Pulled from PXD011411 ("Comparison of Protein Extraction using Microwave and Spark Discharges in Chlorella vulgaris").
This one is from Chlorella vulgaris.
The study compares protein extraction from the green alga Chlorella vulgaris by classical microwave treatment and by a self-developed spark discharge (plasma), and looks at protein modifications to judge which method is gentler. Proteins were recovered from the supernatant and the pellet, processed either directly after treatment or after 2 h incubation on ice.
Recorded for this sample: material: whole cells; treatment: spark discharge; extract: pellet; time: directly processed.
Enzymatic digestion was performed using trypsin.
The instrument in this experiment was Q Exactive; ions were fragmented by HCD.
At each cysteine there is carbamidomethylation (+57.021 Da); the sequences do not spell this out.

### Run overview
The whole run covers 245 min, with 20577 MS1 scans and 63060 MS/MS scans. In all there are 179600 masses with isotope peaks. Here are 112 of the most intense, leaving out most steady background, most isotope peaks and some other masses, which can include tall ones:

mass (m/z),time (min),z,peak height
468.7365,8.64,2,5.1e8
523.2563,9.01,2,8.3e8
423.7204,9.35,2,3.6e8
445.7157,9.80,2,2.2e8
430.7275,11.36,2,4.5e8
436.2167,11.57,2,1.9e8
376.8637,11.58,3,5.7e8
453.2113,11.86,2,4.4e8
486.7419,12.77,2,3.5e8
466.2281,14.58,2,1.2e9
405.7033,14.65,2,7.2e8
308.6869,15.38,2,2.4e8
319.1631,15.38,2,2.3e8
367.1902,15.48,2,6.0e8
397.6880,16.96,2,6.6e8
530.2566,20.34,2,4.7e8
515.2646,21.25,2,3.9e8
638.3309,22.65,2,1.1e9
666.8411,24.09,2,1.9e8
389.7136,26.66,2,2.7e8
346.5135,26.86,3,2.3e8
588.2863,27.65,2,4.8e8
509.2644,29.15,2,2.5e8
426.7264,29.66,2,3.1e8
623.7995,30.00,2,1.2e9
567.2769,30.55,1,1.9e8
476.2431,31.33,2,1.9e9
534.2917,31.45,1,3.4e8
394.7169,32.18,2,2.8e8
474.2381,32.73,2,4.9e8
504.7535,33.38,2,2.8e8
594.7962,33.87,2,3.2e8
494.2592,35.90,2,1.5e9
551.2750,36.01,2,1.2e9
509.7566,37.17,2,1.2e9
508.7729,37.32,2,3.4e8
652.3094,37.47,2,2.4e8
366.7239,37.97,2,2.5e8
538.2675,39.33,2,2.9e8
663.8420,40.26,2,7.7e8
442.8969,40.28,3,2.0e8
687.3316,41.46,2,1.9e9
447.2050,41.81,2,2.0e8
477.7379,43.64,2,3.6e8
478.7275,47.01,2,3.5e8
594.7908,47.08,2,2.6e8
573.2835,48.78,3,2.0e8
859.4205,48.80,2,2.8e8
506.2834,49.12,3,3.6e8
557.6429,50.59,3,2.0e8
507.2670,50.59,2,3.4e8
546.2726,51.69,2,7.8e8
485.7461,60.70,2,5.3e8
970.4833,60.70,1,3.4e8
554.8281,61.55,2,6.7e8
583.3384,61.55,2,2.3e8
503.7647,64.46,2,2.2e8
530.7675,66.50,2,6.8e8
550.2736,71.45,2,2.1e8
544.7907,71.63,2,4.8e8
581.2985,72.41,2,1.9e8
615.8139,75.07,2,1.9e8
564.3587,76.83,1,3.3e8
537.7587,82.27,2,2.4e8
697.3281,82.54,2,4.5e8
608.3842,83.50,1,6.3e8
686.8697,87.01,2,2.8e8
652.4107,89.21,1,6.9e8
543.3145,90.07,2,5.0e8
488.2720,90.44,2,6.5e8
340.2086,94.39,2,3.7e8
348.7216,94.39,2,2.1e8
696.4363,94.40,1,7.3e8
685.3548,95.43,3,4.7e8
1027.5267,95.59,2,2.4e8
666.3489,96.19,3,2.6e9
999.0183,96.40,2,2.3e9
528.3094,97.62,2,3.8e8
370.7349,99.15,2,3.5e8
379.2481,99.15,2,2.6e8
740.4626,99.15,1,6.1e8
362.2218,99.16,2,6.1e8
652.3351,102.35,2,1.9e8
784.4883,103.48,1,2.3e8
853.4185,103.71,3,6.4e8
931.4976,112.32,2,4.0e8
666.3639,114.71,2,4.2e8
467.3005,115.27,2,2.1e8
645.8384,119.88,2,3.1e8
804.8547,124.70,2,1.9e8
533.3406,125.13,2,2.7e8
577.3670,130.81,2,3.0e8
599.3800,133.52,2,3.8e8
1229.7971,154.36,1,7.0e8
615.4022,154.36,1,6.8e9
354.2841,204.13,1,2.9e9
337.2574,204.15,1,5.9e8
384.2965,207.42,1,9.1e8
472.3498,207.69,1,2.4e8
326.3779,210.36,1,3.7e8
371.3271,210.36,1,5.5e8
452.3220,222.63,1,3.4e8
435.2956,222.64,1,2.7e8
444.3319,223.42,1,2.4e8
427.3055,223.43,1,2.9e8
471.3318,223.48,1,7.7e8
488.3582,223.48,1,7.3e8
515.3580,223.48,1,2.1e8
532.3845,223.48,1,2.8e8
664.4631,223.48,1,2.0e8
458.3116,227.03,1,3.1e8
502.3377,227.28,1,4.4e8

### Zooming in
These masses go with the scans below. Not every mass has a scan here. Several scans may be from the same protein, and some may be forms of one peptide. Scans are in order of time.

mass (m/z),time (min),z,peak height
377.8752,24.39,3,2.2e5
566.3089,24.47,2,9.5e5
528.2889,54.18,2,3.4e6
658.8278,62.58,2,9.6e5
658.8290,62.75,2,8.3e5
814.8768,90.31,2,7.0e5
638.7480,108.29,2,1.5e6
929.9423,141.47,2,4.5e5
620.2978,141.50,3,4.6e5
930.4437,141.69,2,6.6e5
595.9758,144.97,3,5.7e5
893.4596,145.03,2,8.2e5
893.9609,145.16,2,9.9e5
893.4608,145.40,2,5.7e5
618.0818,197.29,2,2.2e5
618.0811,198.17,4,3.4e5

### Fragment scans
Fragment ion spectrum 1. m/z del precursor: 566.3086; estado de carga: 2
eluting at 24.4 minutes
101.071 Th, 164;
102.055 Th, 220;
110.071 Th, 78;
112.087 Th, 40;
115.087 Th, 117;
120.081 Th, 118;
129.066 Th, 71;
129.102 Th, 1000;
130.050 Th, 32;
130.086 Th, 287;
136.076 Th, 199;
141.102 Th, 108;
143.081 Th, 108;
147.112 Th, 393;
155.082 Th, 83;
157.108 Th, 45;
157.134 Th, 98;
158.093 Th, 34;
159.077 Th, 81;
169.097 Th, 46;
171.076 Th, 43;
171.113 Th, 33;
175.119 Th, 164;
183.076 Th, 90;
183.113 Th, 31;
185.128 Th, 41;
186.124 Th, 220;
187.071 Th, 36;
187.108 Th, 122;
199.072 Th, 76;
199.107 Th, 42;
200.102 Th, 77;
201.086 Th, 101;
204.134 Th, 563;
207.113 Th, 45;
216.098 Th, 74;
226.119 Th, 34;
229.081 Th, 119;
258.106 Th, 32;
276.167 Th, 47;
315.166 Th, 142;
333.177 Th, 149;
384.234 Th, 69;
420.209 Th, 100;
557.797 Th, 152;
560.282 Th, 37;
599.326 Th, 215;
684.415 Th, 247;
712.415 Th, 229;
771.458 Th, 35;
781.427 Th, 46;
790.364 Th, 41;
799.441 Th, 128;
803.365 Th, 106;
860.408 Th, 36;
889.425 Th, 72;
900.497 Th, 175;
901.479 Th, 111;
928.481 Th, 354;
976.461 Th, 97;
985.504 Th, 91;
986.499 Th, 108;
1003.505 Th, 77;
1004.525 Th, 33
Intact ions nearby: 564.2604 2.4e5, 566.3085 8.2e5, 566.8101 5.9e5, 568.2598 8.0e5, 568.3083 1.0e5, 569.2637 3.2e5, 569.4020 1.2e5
Rank 1: RVQTNLSEGK (very high, 99%)
Protein: Photosystem II CP47 reaction center protein (psbB, P56307)
Fragment matches:
147.112 → y1
204.134 → y2
333.177 → y3
420.209 → y4
384.234 → b3
599.326 → b5
712.415 → b6
799.441 → b7
928.481 → b8
985.504 → b9
129.102 → y1-H2O
130.086 → y1-NH3
186.124 → y2-H2O
187.108 → y2-NH3
315.166 → y3-H2O
781.427 → b7-H2O
684.415 → a6
557.797 → precursor-NH3^2+
101.071 → imm Q
102.055 → imm E
112.087 → imm R-NH3
986.499 → b9 isotope

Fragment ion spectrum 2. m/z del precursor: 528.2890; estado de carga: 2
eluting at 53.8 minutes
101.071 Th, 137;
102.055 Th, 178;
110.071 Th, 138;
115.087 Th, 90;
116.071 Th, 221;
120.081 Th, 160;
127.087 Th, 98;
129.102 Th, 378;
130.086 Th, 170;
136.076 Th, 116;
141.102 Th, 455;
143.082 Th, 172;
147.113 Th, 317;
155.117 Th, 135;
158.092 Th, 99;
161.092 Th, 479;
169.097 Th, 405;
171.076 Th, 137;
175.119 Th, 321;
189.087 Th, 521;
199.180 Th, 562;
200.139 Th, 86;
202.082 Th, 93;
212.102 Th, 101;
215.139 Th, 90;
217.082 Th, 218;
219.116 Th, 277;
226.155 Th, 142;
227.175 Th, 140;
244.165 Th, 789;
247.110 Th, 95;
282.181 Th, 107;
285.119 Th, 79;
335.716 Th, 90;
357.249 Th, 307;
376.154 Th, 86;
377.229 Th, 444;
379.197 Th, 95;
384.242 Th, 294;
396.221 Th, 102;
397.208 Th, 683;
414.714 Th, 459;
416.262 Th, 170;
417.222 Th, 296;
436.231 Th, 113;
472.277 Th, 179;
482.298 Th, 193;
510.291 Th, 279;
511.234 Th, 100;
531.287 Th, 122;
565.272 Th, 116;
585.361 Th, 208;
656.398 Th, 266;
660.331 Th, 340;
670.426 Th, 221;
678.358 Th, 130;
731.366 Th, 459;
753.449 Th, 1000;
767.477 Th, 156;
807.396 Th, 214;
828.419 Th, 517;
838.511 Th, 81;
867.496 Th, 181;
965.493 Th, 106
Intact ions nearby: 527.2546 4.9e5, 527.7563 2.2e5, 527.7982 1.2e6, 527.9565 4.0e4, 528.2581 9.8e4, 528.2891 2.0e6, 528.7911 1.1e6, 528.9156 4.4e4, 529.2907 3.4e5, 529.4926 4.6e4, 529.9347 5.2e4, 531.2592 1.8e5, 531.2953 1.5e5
Rank 1: TSNPALDLPK (very high, 99%)
Protein: Photosystem II CP47 reaction center protein (psbB, P56307)
Fragment matches:
147.113 → y1
244.165 → y2
357.249 → y3
472.277 → y4
585.361 → y5
656.398 → y6
753.449 → y7
377.229 → y7^2+
867.496 → y8
189.087 → b2
129.102 → y1-H2O
130.086 → y1-NH3
226.155 → y2-H2O
171.076 → b2-H2O
285.119 → b3-H2O
161.092 → a2
282.181 → internal PAL
396.221 → internal NPAL
397.208 → internal PALD
510.291 → internal PALDL

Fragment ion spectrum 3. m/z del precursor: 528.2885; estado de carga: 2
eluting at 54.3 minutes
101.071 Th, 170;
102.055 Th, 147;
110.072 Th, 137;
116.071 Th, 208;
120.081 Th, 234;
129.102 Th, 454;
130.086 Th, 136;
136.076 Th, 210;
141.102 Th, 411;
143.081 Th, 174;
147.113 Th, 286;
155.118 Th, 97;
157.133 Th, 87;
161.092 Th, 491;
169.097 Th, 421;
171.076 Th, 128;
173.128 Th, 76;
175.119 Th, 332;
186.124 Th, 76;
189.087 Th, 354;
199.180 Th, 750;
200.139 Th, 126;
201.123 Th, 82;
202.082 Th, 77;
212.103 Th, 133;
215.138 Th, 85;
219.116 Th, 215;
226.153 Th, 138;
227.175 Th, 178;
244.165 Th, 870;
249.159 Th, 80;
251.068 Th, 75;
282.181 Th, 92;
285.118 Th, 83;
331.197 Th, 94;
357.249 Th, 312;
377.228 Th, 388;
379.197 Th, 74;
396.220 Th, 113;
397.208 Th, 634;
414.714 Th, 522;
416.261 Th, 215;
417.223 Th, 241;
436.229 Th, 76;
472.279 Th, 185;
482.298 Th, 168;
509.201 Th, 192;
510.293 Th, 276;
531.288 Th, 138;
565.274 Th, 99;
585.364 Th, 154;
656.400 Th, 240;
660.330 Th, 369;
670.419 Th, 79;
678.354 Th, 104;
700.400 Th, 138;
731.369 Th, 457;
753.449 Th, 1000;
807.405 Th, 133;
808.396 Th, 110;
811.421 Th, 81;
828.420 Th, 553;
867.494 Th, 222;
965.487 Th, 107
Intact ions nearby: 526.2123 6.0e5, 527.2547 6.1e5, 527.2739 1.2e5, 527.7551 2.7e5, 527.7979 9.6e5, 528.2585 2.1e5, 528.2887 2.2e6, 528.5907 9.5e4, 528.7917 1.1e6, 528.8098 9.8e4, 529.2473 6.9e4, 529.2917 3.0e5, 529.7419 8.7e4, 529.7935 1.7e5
The same precursor as scan 2. The peaks in common include that scan's y2, y3, y4, y5, y6, y7, y7^2+ and y8.
Rank 1: TSNPALDLPK (very high, 99%)
Protein: Photosystem II CP47 reaction center protein (psbB, P56307)
Fragment matches:
147.113 → y1
244.165 → y2
357.249 → y3
472.279 → y4
585.364 → y5
656.400 → y6
753.449 → y7
377.228 → y7^2+
867.494 → y8
189.087 → b2
129.102 → y1-H2O
130.086 → y1-NH3
226.153 → y2-H2O
171.076 → b2-H2O
285.118 → b3-H2O
161.092 → a2
282.181 → internal PAL
397.208 → internal PALD
510.293 → internal PALDL

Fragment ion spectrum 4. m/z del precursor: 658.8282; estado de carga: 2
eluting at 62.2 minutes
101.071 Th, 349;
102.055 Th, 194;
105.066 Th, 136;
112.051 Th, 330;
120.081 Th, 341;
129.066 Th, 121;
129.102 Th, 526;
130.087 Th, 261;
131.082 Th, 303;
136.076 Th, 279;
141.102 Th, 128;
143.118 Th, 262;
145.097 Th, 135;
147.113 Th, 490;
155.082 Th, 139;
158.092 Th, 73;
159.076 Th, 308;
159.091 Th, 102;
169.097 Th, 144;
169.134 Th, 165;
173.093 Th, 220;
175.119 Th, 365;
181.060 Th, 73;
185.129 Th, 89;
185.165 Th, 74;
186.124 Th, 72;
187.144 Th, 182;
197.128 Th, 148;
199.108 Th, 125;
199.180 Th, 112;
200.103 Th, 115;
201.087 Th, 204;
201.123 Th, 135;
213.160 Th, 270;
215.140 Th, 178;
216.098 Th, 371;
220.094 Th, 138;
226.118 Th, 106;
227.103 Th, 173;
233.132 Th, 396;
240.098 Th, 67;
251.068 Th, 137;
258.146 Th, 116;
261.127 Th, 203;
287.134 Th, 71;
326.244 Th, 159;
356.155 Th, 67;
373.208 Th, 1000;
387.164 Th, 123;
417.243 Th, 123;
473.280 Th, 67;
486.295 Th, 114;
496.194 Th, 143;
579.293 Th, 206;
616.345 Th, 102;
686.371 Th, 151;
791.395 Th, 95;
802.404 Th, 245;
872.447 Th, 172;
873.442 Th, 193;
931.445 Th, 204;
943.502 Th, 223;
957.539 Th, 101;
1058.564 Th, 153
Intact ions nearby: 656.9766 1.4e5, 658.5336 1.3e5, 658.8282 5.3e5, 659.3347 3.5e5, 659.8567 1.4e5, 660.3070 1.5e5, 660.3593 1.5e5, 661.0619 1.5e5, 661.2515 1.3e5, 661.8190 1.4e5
Rank 1: SASQAWAEIPEK (very high, 99%)
Protein: Photosystem II CP47 reaction center protein (psbB, P56307)
Fragment matches:
147.113 → y1
373.208 → y3
486.295 → y4
686.371 → y6
872.447 → y7
159.076 → b2
129.102 → y1-H2O
130.087 → y1-NH3
258.146 → y2-H2O
356.155 → b4-H2O
131.082 → a2
287.134 → internal ASQ
387.164 → internal WAE
101.071 → imm Q
102.055 → imm E
159.091 → imm W

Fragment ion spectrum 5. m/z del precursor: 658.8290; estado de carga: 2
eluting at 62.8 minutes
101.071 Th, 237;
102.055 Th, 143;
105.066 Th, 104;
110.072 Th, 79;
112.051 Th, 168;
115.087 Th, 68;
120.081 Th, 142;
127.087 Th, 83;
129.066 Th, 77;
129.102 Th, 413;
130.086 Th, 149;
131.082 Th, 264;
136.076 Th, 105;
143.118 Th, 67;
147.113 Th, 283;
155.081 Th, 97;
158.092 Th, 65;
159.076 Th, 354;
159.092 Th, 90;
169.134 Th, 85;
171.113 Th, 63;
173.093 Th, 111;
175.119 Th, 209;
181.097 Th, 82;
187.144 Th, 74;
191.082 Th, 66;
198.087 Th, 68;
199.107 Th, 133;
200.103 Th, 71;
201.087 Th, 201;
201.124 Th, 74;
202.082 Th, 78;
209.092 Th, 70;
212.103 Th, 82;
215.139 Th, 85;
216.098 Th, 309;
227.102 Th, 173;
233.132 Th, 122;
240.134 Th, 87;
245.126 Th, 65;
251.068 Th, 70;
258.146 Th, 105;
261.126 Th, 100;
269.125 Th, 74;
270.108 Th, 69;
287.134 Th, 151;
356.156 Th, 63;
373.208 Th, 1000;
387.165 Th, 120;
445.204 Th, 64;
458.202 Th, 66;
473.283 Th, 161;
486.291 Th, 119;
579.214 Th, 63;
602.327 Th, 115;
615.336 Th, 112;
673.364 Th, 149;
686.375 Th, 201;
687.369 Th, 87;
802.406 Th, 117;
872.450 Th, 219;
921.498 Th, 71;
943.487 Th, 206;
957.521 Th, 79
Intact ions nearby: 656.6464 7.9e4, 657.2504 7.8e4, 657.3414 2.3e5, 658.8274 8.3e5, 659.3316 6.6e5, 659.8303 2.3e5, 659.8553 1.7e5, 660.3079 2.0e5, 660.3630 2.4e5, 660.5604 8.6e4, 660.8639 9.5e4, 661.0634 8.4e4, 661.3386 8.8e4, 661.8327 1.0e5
The same precursor as scan 4. Recurring here: that scan's b2, y1, y3, y4, y6 and y7.
Rank 1: SASQAWAEIPEK (high, 95%)
Protein: Photosystem II CP47 reaction center protein (psbB, P56307)
Fragment matches:
147.113 → y1
373.208 → y3
486.291 → y4
615.336 → y5
686.375 → y6
872.450 → y7
943.487 → y8
159.076 → b2
445.204 → b5
129.102 → y1-H2O
130.086 → y1-NH3
258.146 → y2-H2O
356.156 → b4-H2O
131.082 → a2
269.125 → internal ASQ-H2O
287.134 → internal ASQ
387.165 → internal WAE
458.202 → internal AWAE
101.071 → imm Q
102.055 → imm E
159.092 → imm W

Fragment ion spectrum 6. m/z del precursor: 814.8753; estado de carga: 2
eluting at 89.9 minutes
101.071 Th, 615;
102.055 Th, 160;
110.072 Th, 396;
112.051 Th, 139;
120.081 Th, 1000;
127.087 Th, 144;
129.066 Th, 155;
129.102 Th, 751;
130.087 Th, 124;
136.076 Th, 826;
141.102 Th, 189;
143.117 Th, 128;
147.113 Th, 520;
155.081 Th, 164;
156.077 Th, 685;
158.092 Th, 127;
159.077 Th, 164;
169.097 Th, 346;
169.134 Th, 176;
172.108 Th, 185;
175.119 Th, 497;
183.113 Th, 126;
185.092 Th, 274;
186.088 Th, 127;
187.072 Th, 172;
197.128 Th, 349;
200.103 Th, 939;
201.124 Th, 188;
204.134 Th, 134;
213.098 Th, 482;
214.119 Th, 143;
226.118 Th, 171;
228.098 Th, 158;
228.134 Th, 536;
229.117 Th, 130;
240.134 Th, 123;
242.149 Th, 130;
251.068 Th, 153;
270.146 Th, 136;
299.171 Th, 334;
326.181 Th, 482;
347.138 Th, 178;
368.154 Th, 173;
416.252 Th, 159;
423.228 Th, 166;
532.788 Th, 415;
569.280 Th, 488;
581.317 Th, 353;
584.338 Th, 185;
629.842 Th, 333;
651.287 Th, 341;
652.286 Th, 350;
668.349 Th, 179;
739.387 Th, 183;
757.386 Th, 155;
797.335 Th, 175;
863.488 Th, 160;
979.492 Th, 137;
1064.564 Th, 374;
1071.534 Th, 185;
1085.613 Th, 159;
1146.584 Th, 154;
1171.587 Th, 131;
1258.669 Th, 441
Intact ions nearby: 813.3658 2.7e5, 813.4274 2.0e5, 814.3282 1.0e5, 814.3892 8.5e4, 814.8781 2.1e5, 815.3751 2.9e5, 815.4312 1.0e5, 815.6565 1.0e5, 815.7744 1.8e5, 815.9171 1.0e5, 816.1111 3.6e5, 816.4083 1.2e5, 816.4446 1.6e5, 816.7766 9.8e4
Rank 1: AGAM[Oxidation]NSGDGIAVGWLGH (very high, 99%)
Protein: Photosystem II CP47 reaction center protein (psbB, P56307)
Fragment matches:
156.077 → y1
213.098 → y2
326.181 → y3
569.280 → y5
668.349 → y6
739.387 → y7
129.066 → b2
200.103 → b3
347.138 → b4
101.071 → a2
172.108 → a3
228.134 → internal AVG
242.149 → internal GIA
110.072 → imm H

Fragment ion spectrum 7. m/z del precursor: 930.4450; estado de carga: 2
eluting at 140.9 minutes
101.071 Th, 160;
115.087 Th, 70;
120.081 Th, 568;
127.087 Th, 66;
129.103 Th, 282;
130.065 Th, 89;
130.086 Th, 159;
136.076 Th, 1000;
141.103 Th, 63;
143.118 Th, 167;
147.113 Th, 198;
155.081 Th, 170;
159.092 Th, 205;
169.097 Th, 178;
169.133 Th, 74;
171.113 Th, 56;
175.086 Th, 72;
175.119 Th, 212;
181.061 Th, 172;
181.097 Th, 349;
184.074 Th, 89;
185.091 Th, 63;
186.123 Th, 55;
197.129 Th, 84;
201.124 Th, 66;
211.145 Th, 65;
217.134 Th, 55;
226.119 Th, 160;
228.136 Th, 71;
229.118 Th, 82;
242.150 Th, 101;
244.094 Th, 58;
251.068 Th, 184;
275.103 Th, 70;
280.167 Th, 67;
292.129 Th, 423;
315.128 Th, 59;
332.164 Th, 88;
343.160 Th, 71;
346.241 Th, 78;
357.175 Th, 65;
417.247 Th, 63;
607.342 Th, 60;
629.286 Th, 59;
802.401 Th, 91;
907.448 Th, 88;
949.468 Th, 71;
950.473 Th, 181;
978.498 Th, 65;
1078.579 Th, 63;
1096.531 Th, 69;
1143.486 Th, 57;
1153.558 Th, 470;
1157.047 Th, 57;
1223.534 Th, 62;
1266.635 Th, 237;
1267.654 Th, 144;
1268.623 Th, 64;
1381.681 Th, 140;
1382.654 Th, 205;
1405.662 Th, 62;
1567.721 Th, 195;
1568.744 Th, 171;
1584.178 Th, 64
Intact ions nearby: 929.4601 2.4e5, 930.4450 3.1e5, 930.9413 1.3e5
Rank 1: YQWDLGFFQQEIER isolated at M+1 (very high, 99%)
Protein: Photosystem II CP47 reaction center protein (psbB, P56307)
Fragment matches:
175.119 → y1
417.247 → y3
802.401 → y6
949.468 → y7
1096.531 → y8
1153.558 → y9
1266.635 → y10
1381.681 → y11
1567.721 → y12
292.129 → b2
275.103 → b2-NH3
101.071 → imm Q
120.081 → imm F
136.076 → imm Y
159.092 → imm W
950.473 → y7 isotope

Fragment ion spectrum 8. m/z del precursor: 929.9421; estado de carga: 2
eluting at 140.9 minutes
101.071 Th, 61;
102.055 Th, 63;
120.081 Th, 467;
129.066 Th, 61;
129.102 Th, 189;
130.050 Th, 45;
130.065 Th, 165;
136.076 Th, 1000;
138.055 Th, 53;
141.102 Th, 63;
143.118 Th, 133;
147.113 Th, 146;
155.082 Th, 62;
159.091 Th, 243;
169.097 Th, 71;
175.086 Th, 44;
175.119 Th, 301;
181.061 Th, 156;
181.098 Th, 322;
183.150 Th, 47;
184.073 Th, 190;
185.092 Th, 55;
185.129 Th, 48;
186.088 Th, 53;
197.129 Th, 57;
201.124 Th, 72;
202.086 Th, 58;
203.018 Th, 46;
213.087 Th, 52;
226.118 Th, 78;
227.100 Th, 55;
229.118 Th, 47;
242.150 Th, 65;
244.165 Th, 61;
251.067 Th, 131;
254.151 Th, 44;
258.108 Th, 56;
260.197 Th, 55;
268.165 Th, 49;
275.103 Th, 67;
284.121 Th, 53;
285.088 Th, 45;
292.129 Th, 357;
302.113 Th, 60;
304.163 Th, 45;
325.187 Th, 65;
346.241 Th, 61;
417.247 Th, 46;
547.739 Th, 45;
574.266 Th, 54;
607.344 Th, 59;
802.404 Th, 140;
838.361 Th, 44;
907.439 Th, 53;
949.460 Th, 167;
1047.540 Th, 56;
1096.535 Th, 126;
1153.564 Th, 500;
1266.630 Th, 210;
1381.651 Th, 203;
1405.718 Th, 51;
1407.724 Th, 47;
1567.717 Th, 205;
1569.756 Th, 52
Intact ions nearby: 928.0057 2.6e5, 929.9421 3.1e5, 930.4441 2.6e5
Rank 1: YQWDLGFFQQEIER (very high, 99%)
Protein: Photosystem II CP47 reaction center protein (psbB, P56307)
Fragment matches:
175.119 → y1
304.163 → y2
417.247 → y3
802.404 → y6
949.460 → y7
1096.535 → y8
1153.564 → y9
1266.630 → y10
1381.651 → y11
292.129 → b2
275.103 → b2-NH3
201.124 → internal DL-CO
229.118 → internal DL
258.108 → internal QE
302.113 → internal WD
101.071 → imm Q
102.055 → imm E
120.081 → imm F
136.076 → imm Y
159.091 → imm W

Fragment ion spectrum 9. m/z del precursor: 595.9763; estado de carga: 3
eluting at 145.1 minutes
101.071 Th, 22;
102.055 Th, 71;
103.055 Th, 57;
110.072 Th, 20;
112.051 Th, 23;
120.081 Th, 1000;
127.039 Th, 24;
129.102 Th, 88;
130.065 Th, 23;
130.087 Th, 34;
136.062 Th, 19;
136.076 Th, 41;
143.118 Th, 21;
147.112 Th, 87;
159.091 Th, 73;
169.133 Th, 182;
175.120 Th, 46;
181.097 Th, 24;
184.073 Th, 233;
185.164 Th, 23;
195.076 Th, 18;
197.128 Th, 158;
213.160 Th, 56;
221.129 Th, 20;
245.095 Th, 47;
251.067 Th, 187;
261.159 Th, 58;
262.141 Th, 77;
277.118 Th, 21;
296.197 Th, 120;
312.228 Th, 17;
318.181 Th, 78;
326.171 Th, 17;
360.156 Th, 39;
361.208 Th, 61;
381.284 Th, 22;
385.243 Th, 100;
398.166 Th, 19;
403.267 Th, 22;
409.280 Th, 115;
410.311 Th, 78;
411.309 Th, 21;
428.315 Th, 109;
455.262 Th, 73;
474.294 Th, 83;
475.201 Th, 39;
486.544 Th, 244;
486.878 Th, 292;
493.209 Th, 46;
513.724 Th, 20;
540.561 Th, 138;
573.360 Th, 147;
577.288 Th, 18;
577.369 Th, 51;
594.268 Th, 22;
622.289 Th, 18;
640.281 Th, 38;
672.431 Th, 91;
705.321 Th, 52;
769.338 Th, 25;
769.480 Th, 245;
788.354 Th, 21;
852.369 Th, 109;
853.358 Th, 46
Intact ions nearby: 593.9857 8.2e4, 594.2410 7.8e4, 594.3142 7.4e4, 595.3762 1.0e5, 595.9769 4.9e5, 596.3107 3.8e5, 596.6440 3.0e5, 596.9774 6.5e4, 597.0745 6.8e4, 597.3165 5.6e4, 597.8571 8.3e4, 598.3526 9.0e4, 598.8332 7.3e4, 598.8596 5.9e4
Rank 1: M[Oxidation]PTFFETFPVVLVDK (very high, 99%)
Protein: Photosystem II CP47 reaction center protein (psbB, P56307)
Fragment matches:
147.112 → y1
262.141 → y2
361.208 → y3
474.294 → y4
573.360 → y5
672.431 → y6
769.480 → y7
385.243 → y7^2+
245.095 → b2
493.209 → b4
640.281 → b5
129.102 → y1-H2O
130.087 → y1-NH3
181.097 → b2-CH4SO
475.201 → b4-H2O
705.321 → b6-CH4SO
852.369 → b7-H2O
169.133 → internal PV-CO
185.164 → internal VL-CO
197.128 → internal PV
213.160 → internal VL
277.118 → internal FE
296.197 → internal PVV
312.228 → internal VVL
409.280 → internal PVVL
622.289 → internal PTFFE
102.055 → imm E
120.081 → imm F

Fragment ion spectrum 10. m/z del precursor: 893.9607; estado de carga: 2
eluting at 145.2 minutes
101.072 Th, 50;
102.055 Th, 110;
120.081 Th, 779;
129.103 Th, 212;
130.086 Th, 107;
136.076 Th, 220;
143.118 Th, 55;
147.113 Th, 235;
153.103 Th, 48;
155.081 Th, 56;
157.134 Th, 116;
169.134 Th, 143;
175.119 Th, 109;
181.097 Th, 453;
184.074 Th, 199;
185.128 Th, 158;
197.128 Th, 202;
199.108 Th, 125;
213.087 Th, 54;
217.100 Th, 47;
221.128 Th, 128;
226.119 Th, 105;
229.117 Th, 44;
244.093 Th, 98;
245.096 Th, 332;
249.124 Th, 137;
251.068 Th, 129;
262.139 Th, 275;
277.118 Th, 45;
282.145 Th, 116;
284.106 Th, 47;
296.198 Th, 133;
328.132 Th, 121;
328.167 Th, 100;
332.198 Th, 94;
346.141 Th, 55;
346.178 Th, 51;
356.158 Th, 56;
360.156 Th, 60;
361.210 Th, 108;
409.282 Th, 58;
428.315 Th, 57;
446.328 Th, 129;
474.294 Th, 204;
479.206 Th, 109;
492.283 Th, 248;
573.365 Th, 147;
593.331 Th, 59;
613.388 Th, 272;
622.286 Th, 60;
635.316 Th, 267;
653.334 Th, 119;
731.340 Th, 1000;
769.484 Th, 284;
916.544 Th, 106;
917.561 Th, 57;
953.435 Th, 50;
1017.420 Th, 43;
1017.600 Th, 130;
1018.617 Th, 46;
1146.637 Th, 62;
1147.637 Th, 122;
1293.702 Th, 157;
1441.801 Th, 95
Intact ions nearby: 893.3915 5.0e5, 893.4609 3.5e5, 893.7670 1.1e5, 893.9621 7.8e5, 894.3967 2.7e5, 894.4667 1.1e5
Rank 1: M[Oxidation]PTFFETFPVVLVDK isolated at M+1 (high, 95%)
Protein: Photosystem II CP47 reaction center protein (psbB, P56307)
Fragment matches:
147.113 → y1
262.139 → y2
361.210 → y3
474.294 → y4
573.365 → y5
769.484 → y7
916.544 → y8
1017.600 → y9
1146.637 → y10
1293.702 → y11
245.096 → b2
346.141 → b3
1017.420 → b8
129.103 → y1-H2O
130.086 → y1-NH3
181.097 → b2-CH4SO
282.145 → b3-CH4SO
328.132 → b3-H2O
953.435 → b8-CH4SO
217.100 → a2
296.198 → internal PVV
328.167 → internal PTF-H2O
346.178 → internal PTF
409.282 → internal PVVL
622.286 → internal PTFFE
102.055 → imm E
120.081 → imm F
1147.637 → y10 isotope

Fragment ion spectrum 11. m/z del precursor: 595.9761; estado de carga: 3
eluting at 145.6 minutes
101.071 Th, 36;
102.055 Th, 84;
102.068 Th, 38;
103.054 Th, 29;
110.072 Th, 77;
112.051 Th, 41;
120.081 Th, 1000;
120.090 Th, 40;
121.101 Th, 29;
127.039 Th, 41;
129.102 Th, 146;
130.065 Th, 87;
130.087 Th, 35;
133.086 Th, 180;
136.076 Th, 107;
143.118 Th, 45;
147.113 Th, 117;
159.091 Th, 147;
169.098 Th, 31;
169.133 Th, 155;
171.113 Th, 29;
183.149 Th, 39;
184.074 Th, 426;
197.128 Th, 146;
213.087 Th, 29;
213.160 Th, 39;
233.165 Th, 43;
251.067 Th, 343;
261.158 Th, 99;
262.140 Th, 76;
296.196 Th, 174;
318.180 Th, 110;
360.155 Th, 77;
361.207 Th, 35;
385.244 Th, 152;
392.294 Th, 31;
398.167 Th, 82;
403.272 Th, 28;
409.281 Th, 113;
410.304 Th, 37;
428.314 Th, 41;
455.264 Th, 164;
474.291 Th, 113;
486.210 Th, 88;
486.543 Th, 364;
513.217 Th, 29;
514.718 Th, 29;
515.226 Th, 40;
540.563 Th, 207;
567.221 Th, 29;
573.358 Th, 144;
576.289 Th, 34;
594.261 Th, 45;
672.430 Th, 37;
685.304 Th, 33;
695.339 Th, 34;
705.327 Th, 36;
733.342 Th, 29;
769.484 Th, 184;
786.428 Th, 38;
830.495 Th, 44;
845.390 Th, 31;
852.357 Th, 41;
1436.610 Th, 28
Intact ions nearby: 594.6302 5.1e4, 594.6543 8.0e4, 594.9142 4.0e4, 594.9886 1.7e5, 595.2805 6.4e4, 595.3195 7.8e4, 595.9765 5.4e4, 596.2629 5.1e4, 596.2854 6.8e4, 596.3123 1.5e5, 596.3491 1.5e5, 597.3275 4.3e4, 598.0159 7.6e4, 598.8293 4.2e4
Same precursor as scan 9. The peaks in common include scan 9's y1, y2, y3, y4, y5, y6, y7 and y7^2+.
Rank 1: M[Oxidation]PTFFETFPVVLVDK (very high, 99%)
Protein: Photosystem II CP47 reaction center protein (psbB, P56307)
Fragment matches:
147.113 → y1
262.140 → y2
361.207 → y3
474.291 → y4
573.358 → y5
672.430 → y6
769.484 → y7
385.244 → y7^2+
129.102 → y1-H2O
130.087 → y1-NH3
705.327 → b6-CH4SO
852.357 → b7-H2O
296.196 → internal PVV
409.281 → internal PVVL
102.055 → imm E
120.081 → imm F

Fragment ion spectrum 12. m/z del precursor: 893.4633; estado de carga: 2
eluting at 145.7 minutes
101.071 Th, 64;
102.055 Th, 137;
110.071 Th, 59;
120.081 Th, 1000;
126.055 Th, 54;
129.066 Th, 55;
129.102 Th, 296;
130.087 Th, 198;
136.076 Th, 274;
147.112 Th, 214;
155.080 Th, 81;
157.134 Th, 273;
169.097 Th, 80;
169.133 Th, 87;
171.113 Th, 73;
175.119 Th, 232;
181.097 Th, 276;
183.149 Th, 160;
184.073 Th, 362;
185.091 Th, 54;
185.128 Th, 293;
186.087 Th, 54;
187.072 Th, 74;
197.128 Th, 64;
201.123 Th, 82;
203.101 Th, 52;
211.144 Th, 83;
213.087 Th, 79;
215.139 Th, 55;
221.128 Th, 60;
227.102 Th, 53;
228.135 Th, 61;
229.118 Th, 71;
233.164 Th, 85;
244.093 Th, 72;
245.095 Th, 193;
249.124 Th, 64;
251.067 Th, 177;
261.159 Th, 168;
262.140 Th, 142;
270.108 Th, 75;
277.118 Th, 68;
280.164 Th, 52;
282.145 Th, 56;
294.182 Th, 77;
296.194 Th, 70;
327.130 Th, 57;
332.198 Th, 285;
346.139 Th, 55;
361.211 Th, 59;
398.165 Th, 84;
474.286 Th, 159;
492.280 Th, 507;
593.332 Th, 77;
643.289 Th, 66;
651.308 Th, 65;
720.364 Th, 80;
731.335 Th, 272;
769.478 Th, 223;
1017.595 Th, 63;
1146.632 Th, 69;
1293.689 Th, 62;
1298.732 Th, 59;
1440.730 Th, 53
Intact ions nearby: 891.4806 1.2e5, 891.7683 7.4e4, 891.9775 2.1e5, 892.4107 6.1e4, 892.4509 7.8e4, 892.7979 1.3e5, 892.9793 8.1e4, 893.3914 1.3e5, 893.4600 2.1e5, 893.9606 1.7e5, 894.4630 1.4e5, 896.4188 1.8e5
The same neutral mass as scan 9, at another charge. Recurring here: scan 9's b2, y1, y2, y3, y4 and y7.
Rank 1: M[Oxidation]PTFFETFPVVLVDK (very high, 99%)
Protein: Photosystem II CP47 reaction center protein (psbB, P56307)
Fragment matches:
147.112 → y1
262.140 → y2
361.211 → y3
474.286 → y4
769.478 → y7
1017.595 → y9
1146.632 → y10
1293.689 → y11
245.095 → b2
346.139 → b3
129.102 → y1-H2O
130.087 → y1-NH3
181.097 → b2-CH4SO
282.145 → b3-CH4SO
296.194 → internal PVV
102.055 → imm E
120.081 → imm F

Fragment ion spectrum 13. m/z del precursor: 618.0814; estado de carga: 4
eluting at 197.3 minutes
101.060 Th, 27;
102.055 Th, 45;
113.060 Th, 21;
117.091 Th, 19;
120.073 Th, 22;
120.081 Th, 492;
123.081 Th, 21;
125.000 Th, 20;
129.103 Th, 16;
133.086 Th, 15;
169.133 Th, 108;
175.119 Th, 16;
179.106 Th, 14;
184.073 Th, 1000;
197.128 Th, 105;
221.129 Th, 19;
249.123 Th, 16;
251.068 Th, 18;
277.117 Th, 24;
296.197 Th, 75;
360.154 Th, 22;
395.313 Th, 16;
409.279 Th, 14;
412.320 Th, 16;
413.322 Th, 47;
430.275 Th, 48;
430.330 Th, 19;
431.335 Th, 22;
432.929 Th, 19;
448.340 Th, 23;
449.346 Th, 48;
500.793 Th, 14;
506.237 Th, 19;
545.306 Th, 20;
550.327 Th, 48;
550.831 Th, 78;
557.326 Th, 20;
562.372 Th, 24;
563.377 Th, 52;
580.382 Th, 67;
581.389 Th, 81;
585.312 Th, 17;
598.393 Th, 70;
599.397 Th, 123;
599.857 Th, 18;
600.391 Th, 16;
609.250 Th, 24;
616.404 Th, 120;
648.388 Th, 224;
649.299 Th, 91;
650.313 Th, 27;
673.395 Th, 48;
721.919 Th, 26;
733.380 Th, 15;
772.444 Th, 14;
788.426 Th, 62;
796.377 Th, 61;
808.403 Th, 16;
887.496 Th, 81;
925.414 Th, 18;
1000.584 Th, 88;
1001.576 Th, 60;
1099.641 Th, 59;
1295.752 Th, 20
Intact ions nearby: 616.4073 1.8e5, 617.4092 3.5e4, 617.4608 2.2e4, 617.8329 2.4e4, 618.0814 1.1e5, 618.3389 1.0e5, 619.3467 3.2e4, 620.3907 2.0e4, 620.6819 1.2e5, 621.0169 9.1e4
Rank 1: RM[Oxidation]PTFFETFPVVLVDKDGVVR isolated at M+1 (very high, 98%)
Protein: Photosystem II CP47 reaction center protein (psbB, P56307)
Fragment matches:
175.119 → y1
430.275 → y4
545.306 → y5
673.395 → y6
788.426 → y7
887.496 → y8
1000.584 → y9
500.793 → y9^2+
1099.641 → y10
550.327 → y10^2+
599.857 → y11^2+
1295.752 → y12
648.388 → y12^2+
721.919 → y13^2+
772.444 → y14^2+
796.377 → b6
925.414 → b7
585.312 → b5-CH4SO
296.197 → internal PVV
409.279 → internal PVVL
102.055 → imm E
120.081 → imm F
550.831 → y10^2+ isotope

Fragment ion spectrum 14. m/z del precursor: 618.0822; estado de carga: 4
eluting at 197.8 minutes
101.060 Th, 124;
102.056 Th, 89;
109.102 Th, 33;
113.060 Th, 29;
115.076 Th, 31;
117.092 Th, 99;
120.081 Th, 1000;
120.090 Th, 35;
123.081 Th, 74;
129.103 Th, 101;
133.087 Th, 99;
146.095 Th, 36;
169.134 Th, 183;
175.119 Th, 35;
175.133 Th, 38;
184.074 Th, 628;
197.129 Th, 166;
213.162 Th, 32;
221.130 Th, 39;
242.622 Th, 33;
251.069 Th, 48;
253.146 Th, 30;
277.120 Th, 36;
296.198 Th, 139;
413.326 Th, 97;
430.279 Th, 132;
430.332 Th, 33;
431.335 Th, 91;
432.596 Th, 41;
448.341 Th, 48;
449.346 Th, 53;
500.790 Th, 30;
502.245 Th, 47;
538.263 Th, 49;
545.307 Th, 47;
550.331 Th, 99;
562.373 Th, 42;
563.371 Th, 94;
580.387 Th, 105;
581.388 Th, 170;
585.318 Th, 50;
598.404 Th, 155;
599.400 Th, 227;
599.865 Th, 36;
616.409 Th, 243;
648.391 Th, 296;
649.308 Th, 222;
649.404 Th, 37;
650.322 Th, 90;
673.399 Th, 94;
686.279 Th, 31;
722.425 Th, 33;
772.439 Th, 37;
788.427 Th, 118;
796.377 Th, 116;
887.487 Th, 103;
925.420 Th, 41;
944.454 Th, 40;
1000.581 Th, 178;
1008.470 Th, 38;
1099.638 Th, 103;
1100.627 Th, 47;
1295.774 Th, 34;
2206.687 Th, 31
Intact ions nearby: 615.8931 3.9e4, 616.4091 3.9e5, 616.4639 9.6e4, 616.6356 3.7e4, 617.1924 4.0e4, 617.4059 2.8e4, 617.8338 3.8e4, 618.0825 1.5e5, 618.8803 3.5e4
Rank 1: RM[Oxidation]PTFFETFPVVLVDKDGVVR isolated at M+1 (very high, 98%)
Protein: Photosystem II CP47 reaction center protein (psbB, P56307)
Fragment matches:
175.119 → y1
430.279 → y4
545.307 → y5
673.399 → y6
788.427 → y7
887.487 → y8
1000.581 → y9
500.790 → y9^2+
1099.638 → y10
550.331 → y10^2+
599.865 → y11^2+
1295.774 → y12
648.391 → y12^2+
432.596 → y12^3+
772.439 → y14^2+
502.245 → b4
649.308 → b5
796.377 → b6
925.420 → b7
242.622 → b4-H2O^2+
585.318 → b5-CH4SO
1008.470 → b8-H2O
169.134 → internal PV-CO
197.129 → internal PV
213.162 → internal VL
277.120 → internal FE
296.198 → internal PVV
102.056 → imm E
120.081 → imm F

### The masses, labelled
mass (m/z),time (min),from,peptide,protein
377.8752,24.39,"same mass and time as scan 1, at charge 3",RVQTNLSEGK,psbB
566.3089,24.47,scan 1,RVQTNLSEGK,psbB
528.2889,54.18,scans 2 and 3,TSNPALDLPK,psbB
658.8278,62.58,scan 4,SASQAWAEIPEK,psbB
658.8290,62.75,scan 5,SASQAWAEIPEK,psbB
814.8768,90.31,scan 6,AGAM[Oxidation]NSGDGIAVGWLGH,psbB
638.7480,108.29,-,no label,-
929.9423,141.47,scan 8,YQWDLGFFQQEIER,psbB
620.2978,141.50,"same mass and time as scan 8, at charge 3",YQWDLGFFQQEIER,psbB
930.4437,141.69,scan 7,YQWDLGFFQQEIER isolated at M+1,psbB
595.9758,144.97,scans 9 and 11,M[Oxidation]PTFFETFPVVLVDK,psbB
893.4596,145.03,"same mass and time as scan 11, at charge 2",M[Oxidation]PTFFETFPVVLVDK,psbB
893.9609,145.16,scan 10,M[Oxidation]PTFFETFPVVLVDK isolated at M+1,psbB
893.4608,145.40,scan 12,M[Oxidation]PTFFETFPVVLVDK,psbB
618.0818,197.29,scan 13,RM[Oxidation]PTFFETFPVVLVDKDGVVR isolated at M+1,psbB
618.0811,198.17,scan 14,RM[Oxidation]PTFFETFPVVLVDKDGVVR isolated at M+1,psbB

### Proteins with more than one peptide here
- Scans 1, 2, 3, 4, 5, 6, 7, 8, 9, 10, 11, 12, 13 and 14: 7 peptides of Photosystem II CP47 reaction center protein (psbB, P56307). These scans cover residues 128-137, 273-308, 327-343 and 358-378 of its 508 residues.